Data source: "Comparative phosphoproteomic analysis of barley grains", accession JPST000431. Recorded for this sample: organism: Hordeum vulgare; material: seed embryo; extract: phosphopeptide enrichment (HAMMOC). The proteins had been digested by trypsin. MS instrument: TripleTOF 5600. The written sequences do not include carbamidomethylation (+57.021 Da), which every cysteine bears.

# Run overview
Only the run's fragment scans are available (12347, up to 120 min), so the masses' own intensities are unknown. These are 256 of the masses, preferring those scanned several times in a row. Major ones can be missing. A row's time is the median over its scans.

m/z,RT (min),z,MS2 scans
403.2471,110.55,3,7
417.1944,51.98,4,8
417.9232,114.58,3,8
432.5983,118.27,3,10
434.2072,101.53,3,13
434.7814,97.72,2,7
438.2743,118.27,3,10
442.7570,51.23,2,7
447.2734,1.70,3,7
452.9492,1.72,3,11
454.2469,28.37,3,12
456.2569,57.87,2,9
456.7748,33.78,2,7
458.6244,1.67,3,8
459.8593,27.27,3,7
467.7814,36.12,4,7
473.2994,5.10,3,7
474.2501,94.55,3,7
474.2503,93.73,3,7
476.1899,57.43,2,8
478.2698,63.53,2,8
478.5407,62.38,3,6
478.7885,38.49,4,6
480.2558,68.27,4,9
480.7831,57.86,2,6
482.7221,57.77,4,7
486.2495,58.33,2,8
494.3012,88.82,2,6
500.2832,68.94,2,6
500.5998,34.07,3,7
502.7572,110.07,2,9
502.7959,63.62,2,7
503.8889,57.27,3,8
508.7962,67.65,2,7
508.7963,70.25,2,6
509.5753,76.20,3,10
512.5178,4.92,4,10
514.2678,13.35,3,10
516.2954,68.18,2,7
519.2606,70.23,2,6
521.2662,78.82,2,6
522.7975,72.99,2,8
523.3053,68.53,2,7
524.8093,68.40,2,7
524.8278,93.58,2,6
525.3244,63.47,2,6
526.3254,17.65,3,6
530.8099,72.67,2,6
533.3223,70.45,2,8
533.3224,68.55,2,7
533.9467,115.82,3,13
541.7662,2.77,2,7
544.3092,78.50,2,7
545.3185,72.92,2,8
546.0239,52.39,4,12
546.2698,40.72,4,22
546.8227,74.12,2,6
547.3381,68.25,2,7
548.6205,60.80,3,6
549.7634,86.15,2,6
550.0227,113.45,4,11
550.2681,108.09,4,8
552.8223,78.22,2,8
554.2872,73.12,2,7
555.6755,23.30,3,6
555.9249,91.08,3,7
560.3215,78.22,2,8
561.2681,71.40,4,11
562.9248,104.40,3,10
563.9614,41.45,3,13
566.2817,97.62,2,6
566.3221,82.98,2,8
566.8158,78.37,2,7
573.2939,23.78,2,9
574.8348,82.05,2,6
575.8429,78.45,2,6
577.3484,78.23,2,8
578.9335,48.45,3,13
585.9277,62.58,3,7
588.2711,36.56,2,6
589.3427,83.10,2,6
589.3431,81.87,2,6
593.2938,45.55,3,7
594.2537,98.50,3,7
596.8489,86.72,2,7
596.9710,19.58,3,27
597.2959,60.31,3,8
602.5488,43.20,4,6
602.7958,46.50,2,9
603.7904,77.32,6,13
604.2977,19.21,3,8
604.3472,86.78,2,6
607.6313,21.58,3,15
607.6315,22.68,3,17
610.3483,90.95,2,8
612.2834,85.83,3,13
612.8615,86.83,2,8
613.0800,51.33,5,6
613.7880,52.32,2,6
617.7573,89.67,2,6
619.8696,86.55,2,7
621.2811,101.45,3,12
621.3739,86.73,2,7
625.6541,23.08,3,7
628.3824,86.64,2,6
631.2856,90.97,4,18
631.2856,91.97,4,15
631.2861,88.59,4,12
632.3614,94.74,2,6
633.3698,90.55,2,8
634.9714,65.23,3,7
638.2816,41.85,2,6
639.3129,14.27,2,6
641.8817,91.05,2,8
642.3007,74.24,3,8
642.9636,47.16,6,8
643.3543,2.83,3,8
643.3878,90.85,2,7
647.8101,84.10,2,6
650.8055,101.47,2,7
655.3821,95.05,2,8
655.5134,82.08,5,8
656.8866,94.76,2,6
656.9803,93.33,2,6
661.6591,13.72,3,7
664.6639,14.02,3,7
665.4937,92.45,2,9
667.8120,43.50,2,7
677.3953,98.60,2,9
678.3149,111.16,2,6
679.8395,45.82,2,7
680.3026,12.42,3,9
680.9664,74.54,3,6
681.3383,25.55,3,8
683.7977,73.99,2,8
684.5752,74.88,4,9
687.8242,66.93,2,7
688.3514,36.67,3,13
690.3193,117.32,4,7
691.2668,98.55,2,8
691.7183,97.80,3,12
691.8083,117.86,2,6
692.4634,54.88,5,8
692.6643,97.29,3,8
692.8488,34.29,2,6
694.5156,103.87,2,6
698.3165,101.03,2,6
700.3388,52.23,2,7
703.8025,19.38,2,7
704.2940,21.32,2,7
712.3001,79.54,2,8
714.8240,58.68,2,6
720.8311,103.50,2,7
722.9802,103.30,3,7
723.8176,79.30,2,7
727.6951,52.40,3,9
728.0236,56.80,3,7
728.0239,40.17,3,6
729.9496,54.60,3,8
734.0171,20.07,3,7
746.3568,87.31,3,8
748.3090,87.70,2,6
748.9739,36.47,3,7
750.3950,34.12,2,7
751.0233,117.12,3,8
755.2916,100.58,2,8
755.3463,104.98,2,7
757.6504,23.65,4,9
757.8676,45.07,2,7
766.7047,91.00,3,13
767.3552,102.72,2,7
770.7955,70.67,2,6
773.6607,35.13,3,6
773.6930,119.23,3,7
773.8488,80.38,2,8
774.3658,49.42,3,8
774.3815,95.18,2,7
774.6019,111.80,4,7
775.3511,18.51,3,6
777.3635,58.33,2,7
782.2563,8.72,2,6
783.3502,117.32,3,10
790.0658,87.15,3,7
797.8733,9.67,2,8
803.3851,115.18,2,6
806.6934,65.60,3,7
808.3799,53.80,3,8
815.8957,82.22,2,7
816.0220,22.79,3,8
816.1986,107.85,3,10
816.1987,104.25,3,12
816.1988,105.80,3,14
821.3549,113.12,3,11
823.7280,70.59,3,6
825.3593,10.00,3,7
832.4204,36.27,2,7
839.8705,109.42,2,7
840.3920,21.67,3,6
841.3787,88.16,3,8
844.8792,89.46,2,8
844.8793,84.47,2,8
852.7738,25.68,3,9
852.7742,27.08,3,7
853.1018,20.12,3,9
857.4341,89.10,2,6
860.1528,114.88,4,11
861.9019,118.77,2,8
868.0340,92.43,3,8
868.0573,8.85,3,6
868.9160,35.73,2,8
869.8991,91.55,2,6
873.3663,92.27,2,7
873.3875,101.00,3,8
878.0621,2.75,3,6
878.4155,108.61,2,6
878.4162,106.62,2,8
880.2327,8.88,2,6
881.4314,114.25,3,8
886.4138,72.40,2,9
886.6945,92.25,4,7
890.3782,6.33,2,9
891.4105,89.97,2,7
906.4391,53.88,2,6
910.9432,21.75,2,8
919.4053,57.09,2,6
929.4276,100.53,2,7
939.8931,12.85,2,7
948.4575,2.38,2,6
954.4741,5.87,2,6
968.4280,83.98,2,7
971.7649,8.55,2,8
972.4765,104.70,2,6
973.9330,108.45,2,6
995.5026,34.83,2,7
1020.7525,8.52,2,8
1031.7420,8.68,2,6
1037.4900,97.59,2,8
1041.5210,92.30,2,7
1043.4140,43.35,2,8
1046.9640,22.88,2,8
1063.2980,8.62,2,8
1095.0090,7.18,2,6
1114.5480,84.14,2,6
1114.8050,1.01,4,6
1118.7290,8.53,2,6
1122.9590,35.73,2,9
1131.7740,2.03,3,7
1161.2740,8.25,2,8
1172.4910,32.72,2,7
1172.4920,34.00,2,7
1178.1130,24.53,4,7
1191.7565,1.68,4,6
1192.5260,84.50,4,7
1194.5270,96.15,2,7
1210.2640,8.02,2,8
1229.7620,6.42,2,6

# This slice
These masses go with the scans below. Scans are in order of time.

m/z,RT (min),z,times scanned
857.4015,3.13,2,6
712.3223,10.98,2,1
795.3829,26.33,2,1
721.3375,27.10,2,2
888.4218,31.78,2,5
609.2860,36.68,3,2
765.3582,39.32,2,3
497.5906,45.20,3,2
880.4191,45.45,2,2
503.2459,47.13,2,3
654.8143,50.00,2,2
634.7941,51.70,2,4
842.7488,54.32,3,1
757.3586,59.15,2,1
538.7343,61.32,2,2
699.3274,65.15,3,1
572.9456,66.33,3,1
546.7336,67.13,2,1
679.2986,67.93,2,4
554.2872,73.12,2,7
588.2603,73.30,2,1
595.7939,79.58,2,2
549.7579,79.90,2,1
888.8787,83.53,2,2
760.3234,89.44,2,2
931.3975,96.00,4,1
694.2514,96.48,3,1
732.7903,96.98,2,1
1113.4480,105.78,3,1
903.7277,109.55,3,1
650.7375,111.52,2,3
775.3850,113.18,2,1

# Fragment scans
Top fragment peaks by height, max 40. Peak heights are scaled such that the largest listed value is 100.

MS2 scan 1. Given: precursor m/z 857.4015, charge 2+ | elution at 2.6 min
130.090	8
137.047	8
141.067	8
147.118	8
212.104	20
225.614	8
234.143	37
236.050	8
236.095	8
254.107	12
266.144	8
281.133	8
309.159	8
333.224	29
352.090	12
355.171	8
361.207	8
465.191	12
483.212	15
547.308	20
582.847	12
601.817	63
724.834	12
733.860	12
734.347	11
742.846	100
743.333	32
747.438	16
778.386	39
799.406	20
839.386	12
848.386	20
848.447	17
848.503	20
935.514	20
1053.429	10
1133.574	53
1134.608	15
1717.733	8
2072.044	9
Candidates:
#1 GTAPSS[+79.9663]PTSTSLDVVSK (prob. 85%)
Assigned peaks:
  141.067 b(2)-H2O
  212.104 b(3)-H2O
  234.143 y(2)
  309.159 b(4)-H2O
  352.090 internal PSS[+79.9663]
  483.212 b(6)-H3PO4
  547.308 y(5)
  601.817 y(12)-H3PO4²⁺
  734.347 y(14)-NH3²⁺
  742.846 y(14)²⁺
  747.438 y(7)
  848.386 p-H2O²⁺
  935.514 y(9)

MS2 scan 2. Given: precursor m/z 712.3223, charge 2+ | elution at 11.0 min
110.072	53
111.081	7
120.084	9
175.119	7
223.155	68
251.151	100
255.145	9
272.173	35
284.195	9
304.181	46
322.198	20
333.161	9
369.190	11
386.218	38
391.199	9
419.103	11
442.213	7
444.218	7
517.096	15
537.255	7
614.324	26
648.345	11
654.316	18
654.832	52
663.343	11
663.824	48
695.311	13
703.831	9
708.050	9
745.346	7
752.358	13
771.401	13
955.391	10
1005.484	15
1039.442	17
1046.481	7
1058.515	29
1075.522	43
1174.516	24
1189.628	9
Candidates:
#1 HLAS[+79.9663]FSSLDNPR (prob. 65%)
#2 HLASFS[+79.9663]SLDNPR (prob. 15%)
#3 HLASFSS[+79.9663]LDNPR (prob. 10%)
Assigned peaks, assuming the first:
  110.072 imm H
  120.084 imm F
  175.119 y(1)
  223.155 a(2)
  251.151 b(2)
  255.145 y(2)-NH3
  272.173 y(2)
  304.181 b(3)-H2O
  369.190 y(3)-NH3
  386.218 y(3)
  614.324 y(5)
  1075.522 y(10)-H3PO4

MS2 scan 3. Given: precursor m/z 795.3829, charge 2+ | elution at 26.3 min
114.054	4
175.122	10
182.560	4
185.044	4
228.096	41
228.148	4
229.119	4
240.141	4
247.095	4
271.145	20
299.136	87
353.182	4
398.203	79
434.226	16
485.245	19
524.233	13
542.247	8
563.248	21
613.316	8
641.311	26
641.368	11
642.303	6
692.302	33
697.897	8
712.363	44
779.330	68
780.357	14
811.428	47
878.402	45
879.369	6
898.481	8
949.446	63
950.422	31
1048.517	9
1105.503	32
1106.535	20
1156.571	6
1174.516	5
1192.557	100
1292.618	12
Candidates:
#1 [+42.0106]-ANAVSGVAVSEECVR (prob. 99%)
Assigned peaks:
  114.054 b(1)
  175.122 y(1)
  228.096 b(2)
  271.145 a(3)
  299.136 b(3)
  398.203 b(4)
  434.226 y(3)
  485.245 b(5)
  542.247 b(6)
  692.302 y(5)
  712.363 b(8)
  779.330 y(6)
  811.428 b(9)
  878.402 y(7)
  949.446 y(8)
  1048.517 y(9)
  1156.571 b(12)
  1192.557 y(11)

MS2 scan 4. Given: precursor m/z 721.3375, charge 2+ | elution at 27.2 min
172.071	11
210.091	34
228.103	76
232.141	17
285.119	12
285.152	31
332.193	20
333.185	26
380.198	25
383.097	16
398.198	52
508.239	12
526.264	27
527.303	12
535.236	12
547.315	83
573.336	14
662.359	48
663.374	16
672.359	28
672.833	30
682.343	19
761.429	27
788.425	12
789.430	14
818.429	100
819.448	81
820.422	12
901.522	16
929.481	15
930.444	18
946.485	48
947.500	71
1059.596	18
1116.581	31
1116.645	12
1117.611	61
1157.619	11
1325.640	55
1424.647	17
Candidates:
#1 S[+79.9663]SAGLQGVDTLTGR (prob. 70%)
#2 SS[+79.9663]AGLQGVDTLTGR (prob. 30%)
Assigned peaks, assuming the first:
  232.141 y(2)
  285.119 b(4)-H3PO4
  333.185 y(3)
  383.097 b(4)
  398.198 b(5)-H3PO4
  526.264 b(6)-H3PO4
  547.315 y(5)
  662.359 y(6)
  672.359 p-H3PO4²⁺
  682.343 b(8)-H3PO4
  761.429 y(7)
  818.429 y(8)
  929.481 y(9)-NH3
  946.485 y(9)
  1059.596 y(10)
  1116.581 y(11)

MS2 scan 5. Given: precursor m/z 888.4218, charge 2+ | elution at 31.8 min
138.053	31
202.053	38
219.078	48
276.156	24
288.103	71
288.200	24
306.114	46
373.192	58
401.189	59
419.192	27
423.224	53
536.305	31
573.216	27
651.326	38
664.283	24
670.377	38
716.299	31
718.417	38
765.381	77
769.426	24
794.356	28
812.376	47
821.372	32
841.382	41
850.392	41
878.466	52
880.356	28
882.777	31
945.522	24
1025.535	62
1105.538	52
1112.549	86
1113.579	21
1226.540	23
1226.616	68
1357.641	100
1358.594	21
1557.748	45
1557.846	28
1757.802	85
Candidates:
#1 AM[+15.9949]SIMNSFINDIFEK (prob. 99%)
Assigned peaks:
  219.078 b(2)
  276.156 y(2)
  288.103 b(3)-H2O
  306.114 b(3)
  401.189 b(4)-H2O
  419.192 b(4)
  423.224 y(3)
  536.305 y(4)
  651.326 y(5)
  664.283 b(6)
  765.381 y(6)
  878.466 y(7)
  880.356 b(8)-H2O
  1025.535 y(8)
  1112.549 y(9)
  1226.616 y(10)
  1357.641 y(11)
  1557.748 y(13)

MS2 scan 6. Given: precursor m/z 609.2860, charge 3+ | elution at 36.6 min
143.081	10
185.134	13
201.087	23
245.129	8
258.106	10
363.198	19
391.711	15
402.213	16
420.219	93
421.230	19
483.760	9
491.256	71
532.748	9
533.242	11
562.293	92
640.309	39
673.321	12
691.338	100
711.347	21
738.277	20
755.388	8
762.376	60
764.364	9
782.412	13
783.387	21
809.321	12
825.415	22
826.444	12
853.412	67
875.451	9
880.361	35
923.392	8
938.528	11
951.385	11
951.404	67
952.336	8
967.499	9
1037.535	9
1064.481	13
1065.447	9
Candidates:
#1 ADS[+79.9663]RLDAAALAEAAGTSR (prob. 99%)
Assigned peaks:
  143.081 internal AA
  201.087 internal AE
  245.129 y(2)-NH3
  258.106 internal DAA
  363.198 y(3)
  402.213 y(4)-H2O
  420.219 y(4)
  483.760 b(10)-H3PO4²⁺
  491.256 y(5)
  532.748 b(10)²⁺
  562.293 y(6)
  640.309 b(6)-H3PO4
  673.321 y(7)-H2O
  691.338 y(7)
  711.347 b(7)-H3PO4
  738.277 b(6)
  762.376 y(8)
  809.321 b(7)
  853.412 b(9)-H3PO4
  875.451 y(9)
  880.361 b(8)
  923.392 a(9)
  951.385 b(9)
  1037.535 b(11)-H3PO4
  1064.481 b(10)

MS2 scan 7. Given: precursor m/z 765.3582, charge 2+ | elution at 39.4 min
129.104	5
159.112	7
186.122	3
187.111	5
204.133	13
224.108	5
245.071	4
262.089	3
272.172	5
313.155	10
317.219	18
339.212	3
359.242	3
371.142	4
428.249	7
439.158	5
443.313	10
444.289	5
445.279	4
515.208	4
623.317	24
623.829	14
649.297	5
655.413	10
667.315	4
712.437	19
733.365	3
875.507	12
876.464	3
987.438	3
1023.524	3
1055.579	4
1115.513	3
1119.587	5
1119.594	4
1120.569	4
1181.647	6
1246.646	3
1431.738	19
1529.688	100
Candidates:
#1 SVGS[+79.9663]PM[+15.9949]YGPLQIGK (prob. 99%)
Assigned peaks:
  129.104 y(1)-H2O
  159.112 a(2)
  187.111 b(2)
  204.133 y(2)
  313.155 b(4)-H3PO4
  317.219 y(3)
  428.249 y(4)-NH3
  445.279 y(4)
  623.317 y(12)-H3PO4²⁺
  655.413 y(6)
  712.437 y(7)
  875.507 y(8)
  1115.513 b(11)-H3PO4
  1119.587 y(10)

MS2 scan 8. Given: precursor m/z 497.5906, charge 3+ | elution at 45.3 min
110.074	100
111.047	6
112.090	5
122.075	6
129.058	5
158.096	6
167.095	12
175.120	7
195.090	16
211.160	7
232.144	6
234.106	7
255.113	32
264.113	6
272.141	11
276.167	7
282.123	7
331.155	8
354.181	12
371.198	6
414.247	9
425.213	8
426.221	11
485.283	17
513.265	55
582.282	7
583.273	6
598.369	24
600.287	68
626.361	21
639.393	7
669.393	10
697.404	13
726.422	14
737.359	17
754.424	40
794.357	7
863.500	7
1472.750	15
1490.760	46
Candidates:
#1 DRVAALAGHSSGHGR (prob. 99%)
Assigned peaks:
  110.074 imm H
  167.095 internal GH-CO
  175.120 y(1)
  195.090 internal GH
  232.144 y(2)
  255.113 b(2)-NH3
  272.141 b(2)
  282.123 internal GHS
  354.181 b(3)-NH3
  371.198 b(3)
  425.213 b(4)-NH3
  426.221 y(4)
  582.282 y(6)-H2O
  598.369 a(6)
  600.287 y(6)
  626.361 b(6)
  697.404 b(7)
  754.424 b(8)
  794.357 y(8)
  1490.760 p

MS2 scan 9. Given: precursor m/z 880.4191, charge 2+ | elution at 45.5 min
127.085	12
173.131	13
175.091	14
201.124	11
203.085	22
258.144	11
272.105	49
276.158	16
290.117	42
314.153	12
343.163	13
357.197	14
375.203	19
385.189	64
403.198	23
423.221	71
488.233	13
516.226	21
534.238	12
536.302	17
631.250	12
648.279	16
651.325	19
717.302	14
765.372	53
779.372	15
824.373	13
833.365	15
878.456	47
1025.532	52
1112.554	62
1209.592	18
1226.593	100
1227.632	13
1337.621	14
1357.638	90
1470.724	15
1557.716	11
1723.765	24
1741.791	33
Compared with scan 5, this peptide measures about 16.01 Da lighter. Shared peaks include that scan's y(4), y(5), y(6), y(7), y(8), y(9), y(10) and y(11). Shifted by that mass: scan 5's b(6) to 648.279.
Candidates:
#1 AMSIMNSFINDIFEK (prob. 99%)
Assigned peaks:
  175.091 a(2)
  201.124 internal SI
  203.085 b(2)
  258.144 y(2)-H2O
  272.105 b(3)-H2O
  276.158 y(2)
  290.117 b(3)
  375.203 a(4)
  385.189 b(4)-H2O
  403.198 b(4)
  423.221 y(3)
  516.226 b(5)-H2O
  534.238 b(5)
  536.302 y(4)
  631.250 b(6)-NH3
  648.279 b(6)
  651.325 y(5)
  717.302 b(7)-H2O
  765.372 y(6)
  779.372 y(13)²⁺
  878.456 y(7)
  1025.532 y(8)
  1112.554 y(9)
  1209.592 y(10)-NH3
  1226.593 y(10)
  1337.621 b(12)
  1357.638 y(11)
  1470.724 y(12)

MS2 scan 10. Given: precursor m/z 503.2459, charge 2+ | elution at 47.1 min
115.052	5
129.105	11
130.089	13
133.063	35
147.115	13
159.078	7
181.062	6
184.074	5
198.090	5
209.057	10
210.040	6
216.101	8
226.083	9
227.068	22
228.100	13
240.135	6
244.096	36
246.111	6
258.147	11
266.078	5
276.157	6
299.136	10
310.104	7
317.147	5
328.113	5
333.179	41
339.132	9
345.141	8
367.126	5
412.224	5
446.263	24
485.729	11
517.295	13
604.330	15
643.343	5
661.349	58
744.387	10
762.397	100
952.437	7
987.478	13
Candidates:
#1 DQTGSALGEK (prob. 99%)
Assigned peaks:
  130.089 y(1)-NH3
  147.115 y(1)
  159.078 internal TG
  216.101 a(2)
  226.083 b(2)-H2O
  227.068 b(2)-NH3
  228.100 internal TGS-H2O
  244.096 b(2)
  246.111 internal TGS
  258.147 y(2)-H2O
  276.157 y(2)
  317.147 a(3)
  328.113 b(3)-NH3
  333.179 y(3)
  345.141 b(3)
  446.263 y(4)
  517.295 y(5)
  604.330 y(6)
  643.343 y(7)-H2O
  661.349 y(7)
  744.387 y(8)-H2O
  762.397 y(8)

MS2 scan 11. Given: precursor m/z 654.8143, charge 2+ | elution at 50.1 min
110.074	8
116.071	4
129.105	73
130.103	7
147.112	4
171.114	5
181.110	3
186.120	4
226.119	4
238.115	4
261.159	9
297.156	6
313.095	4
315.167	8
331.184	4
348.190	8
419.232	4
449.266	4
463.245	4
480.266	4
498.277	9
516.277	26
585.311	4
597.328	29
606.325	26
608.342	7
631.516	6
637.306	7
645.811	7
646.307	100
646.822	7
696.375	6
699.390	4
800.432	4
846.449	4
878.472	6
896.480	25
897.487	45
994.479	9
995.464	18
Candidates:
#1 EGKPTIS[+79.9663]PASNK (prob. 90%)
#2 EGKPT[+79.9663]ISPASNK (prob. 5%)
Assigned peaks, assuming the first:
  129.105 y(1)-H2O
  147.112 y(1)
  261.159 y(2)
  297.156 b(3)-H2O
  315.167 b(3)
  348.190 y(3)
  419.232 y(4)
  498.277 y(5)-H2O
  516.277 y(5)
  585.311 y(6)-H3PO4
  608.342 b(6)-H2O
  645.811 p-H2O²⁺
  646.307 p-NH3²⁺
  896.480 y(9)-H3PO4
  994.479 y(9)

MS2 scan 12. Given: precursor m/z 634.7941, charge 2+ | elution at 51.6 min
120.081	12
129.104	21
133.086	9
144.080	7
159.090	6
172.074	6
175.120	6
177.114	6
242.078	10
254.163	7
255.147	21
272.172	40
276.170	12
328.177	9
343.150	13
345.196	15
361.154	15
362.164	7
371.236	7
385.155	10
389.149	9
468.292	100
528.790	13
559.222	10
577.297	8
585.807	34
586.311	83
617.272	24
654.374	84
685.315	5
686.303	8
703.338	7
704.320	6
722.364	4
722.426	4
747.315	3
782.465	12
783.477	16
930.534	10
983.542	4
Candidates:
#1 DGS[+79.9663]FKWPVPR (prob. 99%)
Assigned peaks:
  120.081 imm F
  159.090 imm W
  175.120 y(1)
  242.078 b(3)-H3PO4
  254.163 y(2)-H2O
  255.147 y(2)-NH3
  272.172 y(2)
  276.170 internal FK
  371.236 y(3)
  389.149 b(4)-H3PO4
  468.292 y(4)
  585.807 p-H3PO4²⁺
  654.374 y(5)
  782.465 y(6)

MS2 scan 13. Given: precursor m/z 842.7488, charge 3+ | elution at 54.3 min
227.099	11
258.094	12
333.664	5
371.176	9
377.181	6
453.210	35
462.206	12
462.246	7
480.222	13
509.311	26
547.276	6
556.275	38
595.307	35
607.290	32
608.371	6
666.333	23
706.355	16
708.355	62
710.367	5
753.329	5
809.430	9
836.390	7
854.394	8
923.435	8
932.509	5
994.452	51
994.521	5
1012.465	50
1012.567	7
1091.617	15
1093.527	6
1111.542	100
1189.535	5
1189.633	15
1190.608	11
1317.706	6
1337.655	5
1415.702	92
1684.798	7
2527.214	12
Candidates:
#1 HVSSSPASTSAVPEPCLIVPVS[+79.9663]PK (prob. 90%)
Assigned peaks:
  258.094 internal PC
  333.664 b(7)²⁺
  371.176 internal PCL
  377.181 b(8)²⁺
  480.222 b(5)-H2O
  509.311 y(5)-H3PO4
  547.276 b(12)-H2O²⁺
  556.275 b(12)²⁺
  595.307 y(10)²⁺
  607.290 y(5)
  608.371 y(6)-H3PO4
  666.333 b(7)
  706.355 y(6)
  708.355 y(12)²⁺
  836.390 b(9)-H2O
  854.394 b(9)
  923.435 b(10)-H2O
  932.509 y(8)
  994.452 b(11)-H2O
  1012.465 b(11)
  1091.617 y(10)-H3PO4
  1093.527 b(12)-H2O
  1111.542 b(12)
  1317.706 y(12)-H3PO4
  1337.655 b(14)
  1415.702 y(12)

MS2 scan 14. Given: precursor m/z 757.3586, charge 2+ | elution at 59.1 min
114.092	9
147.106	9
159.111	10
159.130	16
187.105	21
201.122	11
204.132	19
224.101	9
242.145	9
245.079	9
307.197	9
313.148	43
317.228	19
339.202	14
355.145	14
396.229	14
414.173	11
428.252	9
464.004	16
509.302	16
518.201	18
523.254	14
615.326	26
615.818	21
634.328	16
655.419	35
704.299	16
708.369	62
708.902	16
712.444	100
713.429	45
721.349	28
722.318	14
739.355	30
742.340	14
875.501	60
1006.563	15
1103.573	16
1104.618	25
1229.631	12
Relative to scan 7, this peptide measures about 16.00 Da lighter. Recurring here: that scan's b(2), y(2), y(6), y(7) and y(8). Shifted by that mass: that scan's y(10) to 1103.573.
Candidates:
#1 SVGS[+79.9663]PMYGPLQIGK (prob. 90%)
Assigned peaks:
  159.111 a(2)
  187.105 b(2)
  204.132 y(2)
  313.148 b(4)-H3PO4
  339.202 internal PLQ
  428.252 y(4)-NH3
  509.302 internal PLQIG
  615.326 y(12)-H3PO4²⁺
  655.419 y(6)
  704.299 b(7)-H3PO4
  708.369 p-H3PO4²⁺
  712.444 y(7)
  875.501 y(8)
  1103.573 y(10)
  1229.631 y(12)-H3PO4

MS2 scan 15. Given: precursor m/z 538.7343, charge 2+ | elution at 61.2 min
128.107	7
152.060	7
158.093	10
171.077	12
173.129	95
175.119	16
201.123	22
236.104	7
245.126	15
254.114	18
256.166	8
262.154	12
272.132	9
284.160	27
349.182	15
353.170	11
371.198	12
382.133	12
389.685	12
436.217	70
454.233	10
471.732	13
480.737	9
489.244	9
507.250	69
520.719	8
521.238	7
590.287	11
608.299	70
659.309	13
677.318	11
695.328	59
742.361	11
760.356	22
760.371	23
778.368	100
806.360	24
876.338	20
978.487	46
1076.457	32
Candidates:
#1 SLT[+79.9663]STASSSR (prob. 99%)
Assigned peaks:
  158.093 y(1)-NH3
  173.129 a(2)
  175.119 y(1)
  201.123 b(2)
  245.126 y(2)-NH3
  262.154 y(2)
  284.160 b(3)-H3PO4
  349.182 y(3)
  382.133 b(3)
  389.685 y(8)-H3PO4²⁺
  436.217 y(4)
  489.244 y(5)-H2O
  507.250 y(5)
  590.287 y(6)-H2O
  608.299 y(6)
  677.318 y(7)-H2O
  695.328 y(7)
  778.368 y(8)-H3PO4
  876.338 y(8)
  1076.457 p

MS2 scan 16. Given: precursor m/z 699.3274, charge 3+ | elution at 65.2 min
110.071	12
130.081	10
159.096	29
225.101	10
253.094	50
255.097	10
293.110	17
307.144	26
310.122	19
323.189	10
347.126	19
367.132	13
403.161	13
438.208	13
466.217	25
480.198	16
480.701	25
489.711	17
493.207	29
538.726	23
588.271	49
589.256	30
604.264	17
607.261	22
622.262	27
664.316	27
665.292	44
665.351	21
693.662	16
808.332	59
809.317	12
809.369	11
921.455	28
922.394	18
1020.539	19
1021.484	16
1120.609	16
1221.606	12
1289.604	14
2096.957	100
Candidates:
#1 DHGGVHDGTTVVLWEWCK (prob. 90%)
Assigned peaks:
  110.071 imm H
  225.101 a(2)
  253.094 b(2)
  307.144 y(2)
  367.132 b(4)
  480.198 b(10)-H2O²⁺
  588.271 b(12)²⁺
  604.264 y(4)-H2O
  622.262 y(4)
  693.662 p-NH3³⁺
  808.332 y(5)

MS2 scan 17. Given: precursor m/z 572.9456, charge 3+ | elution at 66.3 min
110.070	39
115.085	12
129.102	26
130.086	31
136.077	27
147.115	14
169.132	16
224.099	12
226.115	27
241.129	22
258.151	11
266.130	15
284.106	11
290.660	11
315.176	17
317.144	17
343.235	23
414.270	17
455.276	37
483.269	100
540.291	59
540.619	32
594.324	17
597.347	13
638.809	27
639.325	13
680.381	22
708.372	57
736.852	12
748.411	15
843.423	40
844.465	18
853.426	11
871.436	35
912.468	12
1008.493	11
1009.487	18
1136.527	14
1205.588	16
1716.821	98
Candidates:
#1 TRGPAPQYHQS[+79.9663]APVK (prob. 99%)
Assigned peaks:
  110.070 imm H
  129.102 y(1)-H2O
  130.086 y(1)-NH3
  136.077 imm Y
  147.115 y(1)
  226.115 internal PQ
  241.129 b(2)-NH3
  258.151 b(2)
  290.660 b(6)²⁺
  315.176 b(3)
  343.235 y(3)
  414.270 y(4)
  483.269 b(5)
  540.291 p-H3PO4³⁺
  638.809 b(12)-H3PO4²⁺
  680.381 a(7)
  708.372 b(7)
  748.411 y(7)-H3PO4
  853.426 b(8)-H2O
  871.436 b(8)
  1008.493 b(9)
  1205.588 b(11)-H3PO4
  1716.821 p

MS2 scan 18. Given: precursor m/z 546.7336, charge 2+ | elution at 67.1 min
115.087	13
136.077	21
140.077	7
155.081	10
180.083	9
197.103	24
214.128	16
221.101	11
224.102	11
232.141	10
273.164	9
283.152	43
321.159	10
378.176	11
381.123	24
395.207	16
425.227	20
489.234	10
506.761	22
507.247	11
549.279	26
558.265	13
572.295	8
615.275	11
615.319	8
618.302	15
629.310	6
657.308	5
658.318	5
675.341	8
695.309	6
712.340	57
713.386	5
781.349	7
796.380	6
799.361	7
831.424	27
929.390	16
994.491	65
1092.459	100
Candidates:
#1 GRS[+79.9663]PGYGRY (prob. 99%)
Assigned peaks:
  136.077 imm Y
  197.103 b(2)-NH3
  214.128 b(2)
  283.152 b(3)-H3PO4
  321.159 y(2)-NH3
  378.176 y(3)-NH3
  381.123 b(3)
  395.207 y(3)
  558.265 y(4)
  657.308 b(7)-H3PO4
  695.309 y(6)-NH3
  712.340 y(6)
  781.349 y(7)-H3PO4
  1092.459 p

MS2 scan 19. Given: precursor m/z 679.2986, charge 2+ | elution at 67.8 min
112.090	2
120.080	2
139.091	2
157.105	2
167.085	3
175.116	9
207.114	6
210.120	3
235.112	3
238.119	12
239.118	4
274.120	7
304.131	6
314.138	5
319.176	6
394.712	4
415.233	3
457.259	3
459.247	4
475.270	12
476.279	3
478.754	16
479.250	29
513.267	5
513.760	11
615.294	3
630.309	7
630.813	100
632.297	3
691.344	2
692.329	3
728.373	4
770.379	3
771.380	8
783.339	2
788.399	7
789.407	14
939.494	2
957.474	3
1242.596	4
Candidates:
#1 SFS[+79.9663]PAPTDSGRR (prob. 98%)
Assigned peaks:
  120.080 imm F
  175.116 y(1)
  207.114 a(2)
  235.112 b(2)
  304.131 b(3)-H3PO4
  457.259 y(4)-H2O
  475.270 y(4)
  478.754 y(9)²⁺
  513.267 y(10)-H3PO4²⁺
  630.309 p-H3PO4²⁺
  691.344 y(6)
  770.379 y(7)-H2O
  771.380 y(7)-NH3
  788.399 y(7)

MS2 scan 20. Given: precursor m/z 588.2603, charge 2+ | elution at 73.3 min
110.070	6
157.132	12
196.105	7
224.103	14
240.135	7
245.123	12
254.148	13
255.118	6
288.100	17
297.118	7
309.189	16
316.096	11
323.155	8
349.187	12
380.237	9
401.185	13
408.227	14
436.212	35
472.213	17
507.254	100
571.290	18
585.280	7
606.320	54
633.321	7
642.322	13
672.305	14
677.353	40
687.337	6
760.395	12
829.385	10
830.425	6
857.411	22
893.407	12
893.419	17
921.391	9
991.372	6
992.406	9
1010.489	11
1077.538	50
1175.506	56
Candidates:
#1 AIS[+79.9663]M[+15.9949]AVASSSR (prob. 99%)
Assigned peaks:
  157.132 a(2)
  245.123 y(2)-NH3
  254.148 b(3)-H3PO4
  349.187 y(3)
  401.185 b(4)-H3PO4
  436.212 y(4)
  507.254 y(5)
  571.290 b(6)-H3PO4
  606.320 y(6)
  642.322 b(7)-H3PO4
  677.353 y(7)
  760.395 y(8)-CH4SO
  893.419 y(9)-H3PO4
  991.372 y(9)
  1175.506 p

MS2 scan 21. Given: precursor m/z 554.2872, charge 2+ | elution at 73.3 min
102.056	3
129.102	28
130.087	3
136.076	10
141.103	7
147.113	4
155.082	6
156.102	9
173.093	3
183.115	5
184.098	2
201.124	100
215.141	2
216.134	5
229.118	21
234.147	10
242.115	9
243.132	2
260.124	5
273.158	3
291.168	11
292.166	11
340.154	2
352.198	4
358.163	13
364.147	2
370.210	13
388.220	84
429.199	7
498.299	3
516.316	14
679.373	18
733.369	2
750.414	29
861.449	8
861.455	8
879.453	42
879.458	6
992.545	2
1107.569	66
Candidates:
#1 DIEAYKPGSK (prob. 99%)
Assigned peaks:
  102.056 imm E
  129.102 y(1)-H2O
  130.087 y(1)-NH3
  136.076 imm Y
  147.113 y(1)
  155.082 internal PG
  201.124 a(2)
  215.141 internal IE-CO
  216.134 y(2)-H2O
  229.118 b(2)
  234.147 y(2)
  242.115 internal PGS
  243.132 internal IE
  273.158 y(3)-H2O
  291.168 y(3)
  292.166 internal YK
  340.154 b(3)-H2O
  358.163 b(3)
  370.210 y(4)-H2O
  388.220 y(4)
  429.199 b(4)
  498.299 y(5)-H2O
  516.316 y(5)
  679.373 y(6)
  750.414 y(7)
  861.449 y(8)-H2O
  879.458 y(8)
  992.545 y(9)
  1107.569 p

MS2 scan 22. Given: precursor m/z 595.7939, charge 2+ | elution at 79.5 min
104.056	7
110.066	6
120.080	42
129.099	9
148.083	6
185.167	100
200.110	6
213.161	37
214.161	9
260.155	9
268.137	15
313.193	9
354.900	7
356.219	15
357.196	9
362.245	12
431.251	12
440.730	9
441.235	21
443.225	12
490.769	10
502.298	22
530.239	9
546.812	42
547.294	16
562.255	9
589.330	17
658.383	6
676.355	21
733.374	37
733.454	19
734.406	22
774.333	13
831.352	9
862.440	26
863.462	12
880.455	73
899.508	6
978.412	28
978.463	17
Candidates:
#1 LVFGSSAS[+79.9663]SKK (prob. 70%)
#2 LVFGSSASS[+79.9663]KK (prob. 25%)
Assigned peaks, assuming the first:
  120.080 imm F
  185.167 a(2)
  213.161 b(2)
  362.245 y(3)
  431.251 y(4)-H3PO4
  440.730 y(9)-H3PO4²⁺
  502.298 y(5)-H3PO4
  530.239 y(10)-H2O²⁺
  546.812 p-H3PO4²⁺
  589.330 y(6)-H3PO4
  676.355 y(7)-H3PO4
  733.374 y(8)-H3PO4
  774.333 y(7)
  831.352 y(8)
  880.455 y(9)-H3PO4
  978.412 y(9)

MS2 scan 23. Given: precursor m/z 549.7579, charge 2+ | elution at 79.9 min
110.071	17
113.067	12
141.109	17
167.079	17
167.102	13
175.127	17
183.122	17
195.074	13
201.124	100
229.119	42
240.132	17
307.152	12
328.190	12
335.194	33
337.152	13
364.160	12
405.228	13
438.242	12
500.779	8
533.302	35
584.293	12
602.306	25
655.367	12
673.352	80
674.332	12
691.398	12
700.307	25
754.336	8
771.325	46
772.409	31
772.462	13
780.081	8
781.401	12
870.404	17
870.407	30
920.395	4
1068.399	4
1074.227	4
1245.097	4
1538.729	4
Candidates:
#1 DLVAS[+79.9663]PTSTK (prob. 98%)
Assigned peaks:
  201.124 a(2)
  229.119 b(2)
  328.190 b(3)
  335.194 y(3)
  500.779 p-H3PO4²⁺
  533.302 y(5)
  602.306 y(6)-H3PO4
  673.352 y(7)-H3PO4
  700.307 y(6)
  771.325 y(7)
  772.409 y(8)-H3PO4
  870.404 y(8)

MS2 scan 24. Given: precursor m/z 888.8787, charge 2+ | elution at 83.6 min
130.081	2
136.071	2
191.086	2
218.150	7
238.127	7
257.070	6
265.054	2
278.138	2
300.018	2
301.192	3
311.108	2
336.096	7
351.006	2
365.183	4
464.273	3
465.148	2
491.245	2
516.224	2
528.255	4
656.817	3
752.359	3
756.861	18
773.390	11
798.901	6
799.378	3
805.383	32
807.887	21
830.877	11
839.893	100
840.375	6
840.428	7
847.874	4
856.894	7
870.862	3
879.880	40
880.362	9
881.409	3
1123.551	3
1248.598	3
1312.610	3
Candidates:
#1 S[+79.9663]PAEPTRDESVYM[+15.9949]AK (prob. 99%)
Assigned peaks:
  218.150 y(2)
  265.054 b(2)
  311.108 internal YM[+15.9949]
  336.096 b(3)
  365.183 y(3)
  528.255 y(4)
  656.817 y(11)²⁺
  756.861 y(13)²⁺
  805.383 y(14)²⁺
  839.893 p-H3PO4²⁺
  879.880 p-H2O²⁺
  880.362 p-NH3²⁺
  1312.610 y(11)

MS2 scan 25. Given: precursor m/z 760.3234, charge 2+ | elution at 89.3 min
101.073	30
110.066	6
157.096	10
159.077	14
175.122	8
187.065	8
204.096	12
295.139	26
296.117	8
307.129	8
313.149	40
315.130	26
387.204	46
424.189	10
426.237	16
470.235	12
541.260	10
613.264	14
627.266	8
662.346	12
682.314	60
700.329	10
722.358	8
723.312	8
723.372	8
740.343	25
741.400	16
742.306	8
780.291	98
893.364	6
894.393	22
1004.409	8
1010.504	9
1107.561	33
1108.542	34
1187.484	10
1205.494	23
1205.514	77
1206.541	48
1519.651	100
Candidates:
#1 DAQPSQIPDT[+79.9663]PDR (prob. 99%)
Assigned peaks:
  159.077 a(2)
  175.122 y(1)
  295.139 internal QPS-H2O
  313.149 internal QPS
  315.130 b(3)
  387.204 y(3)
  470.235 y(4)-H3PO4
  627.266 b(6)
  682.314 y(6)-H3PO4
  722.358 b(7)-H2O
  740.343 b(7)
  780.291 y(6)
  893.364 y(7)
  1004.409 y(8)-NH3
  1010.504 y(9)-H3PO4
  1107.561 y(10)-H3PO4
  1205.514 y(10)

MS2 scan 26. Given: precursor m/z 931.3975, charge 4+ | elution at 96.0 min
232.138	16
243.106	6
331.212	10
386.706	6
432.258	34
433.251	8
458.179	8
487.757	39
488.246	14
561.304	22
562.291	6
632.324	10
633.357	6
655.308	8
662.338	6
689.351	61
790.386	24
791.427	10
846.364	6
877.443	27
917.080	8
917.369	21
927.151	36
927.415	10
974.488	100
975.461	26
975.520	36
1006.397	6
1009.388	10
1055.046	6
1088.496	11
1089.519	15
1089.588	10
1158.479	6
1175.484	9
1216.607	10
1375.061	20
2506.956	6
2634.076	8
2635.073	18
Candidates:
#1 TTDAS[+79.9663]PAREPS[+79.9663]PSNPAHAGASSEQQNPSTGAETVGR (prob. 40%)
#2 T[+79.9663]TDASPAREPS[+79.9663]PSNPAHAGASSEQQNPSTGAETVGR (prob. 10%)
#3 T[+79.9663]TDAS[+79.9663]PAREPSPSNPAHAGASSEQQNPSTGAETVGR (prob. 5%)
#4 TT[+79.9663]DASPAREPS[+79.9663]PSNPAHAGASSEQQNPSTGAETVGR (prob. 5%)
Assigned peaks, assuming the first:
  232.138 y(2)
  331.212 y(3)
  386.706 y(8)-H2O²⁺
  432.258 y(4)
  487.757 y(10)²⁺
  561.304 y(5)
  632.324 y(6)
  689.351 y(7)
  877.443 y(9)
  927.151 p-NH3⁴⁺
  974.488 y(10)
  1009.388 b(9)
  1175.484 b(11)-H3PO4
  1216.607 y(12)
  1375.061 b(26)²⁺
  2506.956 b(24)
  2635.073 b(25)

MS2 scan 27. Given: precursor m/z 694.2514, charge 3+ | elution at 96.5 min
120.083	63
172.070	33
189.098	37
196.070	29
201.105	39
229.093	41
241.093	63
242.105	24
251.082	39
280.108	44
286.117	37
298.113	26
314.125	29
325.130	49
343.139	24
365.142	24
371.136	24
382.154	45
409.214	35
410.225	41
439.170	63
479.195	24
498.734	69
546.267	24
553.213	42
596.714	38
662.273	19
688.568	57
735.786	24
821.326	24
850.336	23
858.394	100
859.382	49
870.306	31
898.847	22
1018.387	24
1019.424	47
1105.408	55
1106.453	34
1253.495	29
Candidates:
#1 GGGGGGGGGGCFSCGES[+79.9663]GHFSR (prob. 75%)
#2 GGGGGGGGGGCFS[+79.9663]CGESGHFSR (prob. 5%)
Assigned peaks, assuming the first:
  120.083 imm F
  172.070 b(3)
  229.093 b(4)
  286.117 b(5)
  325.130 b(6)-H2O
  343.139 b(6)
  382.154 b(7)-H2O
  409.214 y(3)
  439.170 b(8)-H2O
  553.213 b(10)-H2O
  688.568 p-NH3³⁺
  858.394 y(8)-H3PO4

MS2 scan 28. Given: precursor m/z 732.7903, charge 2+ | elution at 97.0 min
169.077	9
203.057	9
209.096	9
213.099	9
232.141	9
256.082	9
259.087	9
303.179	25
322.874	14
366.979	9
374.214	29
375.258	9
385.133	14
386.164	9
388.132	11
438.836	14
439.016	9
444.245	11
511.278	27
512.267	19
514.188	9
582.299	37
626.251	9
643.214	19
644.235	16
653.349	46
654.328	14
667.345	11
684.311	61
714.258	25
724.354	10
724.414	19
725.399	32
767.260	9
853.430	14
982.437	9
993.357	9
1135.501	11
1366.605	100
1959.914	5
Candidates:
#1 [+42.0106]-S[+79.9663]GSEEEAAAHAAGR (prob. 75%)
#2 [+42.0106]-SGS[+79.9663]EEEAAAHAAGR (prob. 20%)
Assigned peaks, assuming the first:
  232.141 y(2)
  303.179 y(3)
  374.214 y(4)
  385.133 b(4)-H3PO4
  511.278 y(5)
  643.214 b(6)-H3PO4
  653.349 y(7)
  714.258 b(7)-H3PO4
  853.430 y(9)

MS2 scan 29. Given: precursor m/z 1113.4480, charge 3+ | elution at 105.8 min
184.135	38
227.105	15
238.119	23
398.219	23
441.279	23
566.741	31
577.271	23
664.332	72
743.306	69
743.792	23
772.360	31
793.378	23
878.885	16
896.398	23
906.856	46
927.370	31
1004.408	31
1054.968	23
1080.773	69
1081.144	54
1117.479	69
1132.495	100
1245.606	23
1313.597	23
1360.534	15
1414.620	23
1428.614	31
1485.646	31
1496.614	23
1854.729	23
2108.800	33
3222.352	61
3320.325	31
Candidates:
#1 FLHASTDSEEGANS[+79.9663]PTEATT[+79.9663]PNQESTEEAK (prob. 25%)
#2 FLHASTDSEEGANS[+79.9663]PTEAT[+79.9663]TPNQESTEEAK (prob. 20%)
#3 FLHASTDSEEGANS[+79.9663]PT[+79.9663]EATTPNQESTEEAK (prob. 5%)
Assigned peaks, assuming the first:
  398.219 b(3)
  577.271 y(5)
  743.306 y(13)²⁺
  772.360 b(7)
  927.370 b(17)²⁺
  1004.408 b(19)-H2O²⁺
  1080.773 p-H3PO4³⁺
  1117.479 b(10)
  1132.495 y(10)
  1428.614 b(14)-H3PO4

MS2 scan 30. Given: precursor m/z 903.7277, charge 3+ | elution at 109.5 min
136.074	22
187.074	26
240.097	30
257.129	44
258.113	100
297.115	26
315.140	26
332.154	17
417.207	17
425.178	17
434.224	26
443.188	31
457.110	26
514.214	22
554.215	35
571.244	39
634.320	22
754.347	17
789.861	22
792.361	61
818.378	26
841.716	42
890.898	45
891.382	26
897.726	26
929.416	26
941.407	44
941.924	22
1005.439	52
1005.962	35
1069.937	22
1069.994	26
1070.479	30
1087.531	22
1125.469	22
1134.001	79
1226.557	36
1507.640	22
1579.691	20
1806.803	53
Candidates:
#1 DAAGQQQ[+0.9840]QTAMAGEYAGTHGTEATGEK (prob. 60%)
#2 DAAGQQQQ[+0.9840]TAMAGEYAGTHGTEATGEK (prob. 15%)
#3 DAAGQQ[+0.9840]QQTAMAGEYAGTHGTEATGEK (prob. 10%)
Assigned peaks, assuming the first:
  136.074 imm Y
  187.074 b(2)
  240.097 b(3)-H2O
  258.113 b(3)
  297.115 b(4)-H2O
  425.178 b(5)-H2O
  434.224 y(4)
  443.188 b(5)
  554.215 b(6)-NH3
  571.244 b(6)
  754.347 y(15)²⁺
  789.861 y(16)²⁺
  792.361 y(8)
  890.898 y(18)²⁺
  897.726 p-H2O³⁺
  929.416 y(9)
  941.407 y(19)²⁺
  1005.439 y(20)²⁺
  1070.479 y(11)-NH3
  1125.469 y(22)-NH3²⁺
  1134.001 y(22)²⁺
  1226.557 y(24)²⁺
  1507.640 y(15)

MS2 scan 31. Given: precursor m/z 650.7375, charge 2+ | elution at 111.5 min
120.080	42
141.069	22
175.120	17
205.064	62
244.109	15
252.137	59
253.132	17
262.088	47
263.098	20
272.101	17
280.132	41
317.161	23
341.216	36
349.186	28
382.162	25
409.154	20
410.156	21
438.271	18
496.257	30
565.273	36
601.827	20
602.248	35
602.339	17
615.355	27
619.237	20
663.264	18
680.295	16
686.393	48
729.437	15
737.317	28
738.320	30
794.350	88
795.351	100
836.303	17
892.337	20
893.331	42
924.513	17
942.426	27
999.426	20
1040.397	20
Candidates:
#1 M[+15.9949]GGFGGDS[+79.9663]FSSR (prob. 98%)
Assigned peaks:
  120.080 imm F
  141.069 b(2)-CH4SO
  175.120 y(1)
  205.064 b(2)
  262.088 b(3)
  349.186 y(3)
  409.154 b(4)
  496.257 y(4)
  565.273 y(5)-H3PO4
  663.264 y(5)
  680.295 y(6)-H3PO4
  737.317 y(7)-H3PO4
  794.350 y(8)-H3PO4
  892.337 y(8)

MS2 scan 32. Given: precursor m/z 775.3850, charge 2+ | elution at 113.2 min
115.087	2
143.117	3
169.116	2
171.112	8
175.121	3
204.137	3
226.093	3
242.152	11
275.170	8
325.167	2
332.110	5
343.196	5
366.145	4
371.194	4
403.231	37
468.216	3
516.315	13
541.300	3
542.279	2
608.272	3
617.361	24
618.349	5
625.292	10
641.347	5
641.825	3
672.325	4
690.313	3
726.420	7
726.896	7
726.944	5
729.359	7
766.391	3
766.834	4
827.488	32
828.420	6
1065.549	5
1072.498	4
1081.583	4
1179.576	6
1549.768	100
Candidates:
#1 VAAENGT[+79.9663]PITIGAAGK (prob. 99%)
Assigned peaks:
  143.117 a(2)
  171.112 b(2)
  204.137 y(2)
  242.152 b(3)
  275.170 y(3)
  343.196 a(4)
  371.194 b(4)
  403.231 y(5)
  468.216 b(5)-NH3
  516.315 y(6)
  541.300 y(12)-H3PO4²⁺
  617.361 y(7)
  625.292 b(7)-H3PO4
  641.347 y(14)-H3PO4²⁺
  766.391 p-H2O²⁺
  827.488 y(9)
  1065.549 y(11)
  1081.583 y(12)-H3PO4
  1179.576 y(12)
  1549.768 p

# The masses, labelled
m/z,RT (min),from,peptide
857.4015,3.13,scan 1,GTAPSS[+79.9663]PTSTSLDVVSK
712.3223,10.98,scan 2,HLAS[+79.9663]FSSLDNPR (site uncertain)
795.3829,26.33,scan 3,[+42.0106]-ANAVSGVAVSEECVR
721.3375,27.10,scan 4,S[+79.9663]SAGLQGVDTLTGR (site uncertain)
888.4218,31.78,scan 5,AM[+15.9949]SIMNSFINDIFEK
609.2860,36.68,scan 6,ADS[+79.9663]RLDAAALAEAAGTSR
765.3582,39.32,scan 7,SVGS[+79.9663]PM[+15.9949]YGPLQIGK
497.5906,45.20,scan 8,DRVAALAGHSSGHGR
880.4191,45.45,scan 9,AMSIMNSFINDIFEK
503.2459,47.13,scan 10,DQTGSALGEK
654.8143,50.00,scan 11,EGKPTIS[+79.9663]PASNK (site uncertain)
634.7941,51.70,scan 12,DGS[+79.9663]FKWPVPR
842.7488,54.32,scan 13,HVSSSPASTSAVPEPCLIVPVS[+79.9663]PK
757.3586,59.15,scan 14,SVGS[+79.9663]PMYGPLQIGK
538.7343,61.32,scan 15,SLT[+79.9663]STASSSR
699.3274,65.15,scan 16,DHGGVHDGTTVVLWEWCK
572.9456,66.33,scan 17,TRGPAPQYHQS[+79.9663]APVK
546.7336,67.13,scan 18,GRS[+79.9663]PGYGRY
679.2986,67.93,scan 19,SFS[+79.9663]PAPTDSGRR
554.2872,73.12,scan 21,DIEAYKPGSK
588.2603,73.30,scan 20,AIS[+79.9663]M[+15.9949]AVASSSR
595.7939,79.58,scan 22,LVFGSSAS[+79.9663]SKK (site uncertain)
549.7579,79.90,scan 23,DLVAS[+79.9663]PTSTK
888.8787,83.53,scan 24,S[+79.9663]PAEPTRDESVYM[+15.9949]AK
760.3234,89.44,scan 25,DAQPSQIPDT[+79.9663]PDR
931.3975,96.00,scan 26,TTDAS[+79.9663]PAREPS[+79.9663]PSNPAHAGASSEQQNPSTGAETVGR (only a guess)
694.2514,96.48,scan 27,GGGGGGGGGGCFSCGES[+79.9663]GHFSR (site uncertain)
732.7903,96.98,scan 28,[+42.0106]-S[+79.9663]GSEEEAAAHAAGR (site uncertain)
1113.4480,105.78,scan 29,FLHASTDSEEGANS[+79.9663]PTEATT[+79.9663]PNQESTEEAK (only a guess)
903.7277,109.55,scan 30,DAAGQQQ[+0.9840]QTAMAGEYAGTHGTEATGEK (site uncertain)
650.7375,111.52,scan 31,M[+15.9949]GGFGGDS[+79.9663]FSSR
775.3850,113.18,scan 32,VAAENGT[+79.9663]PITIGAAGK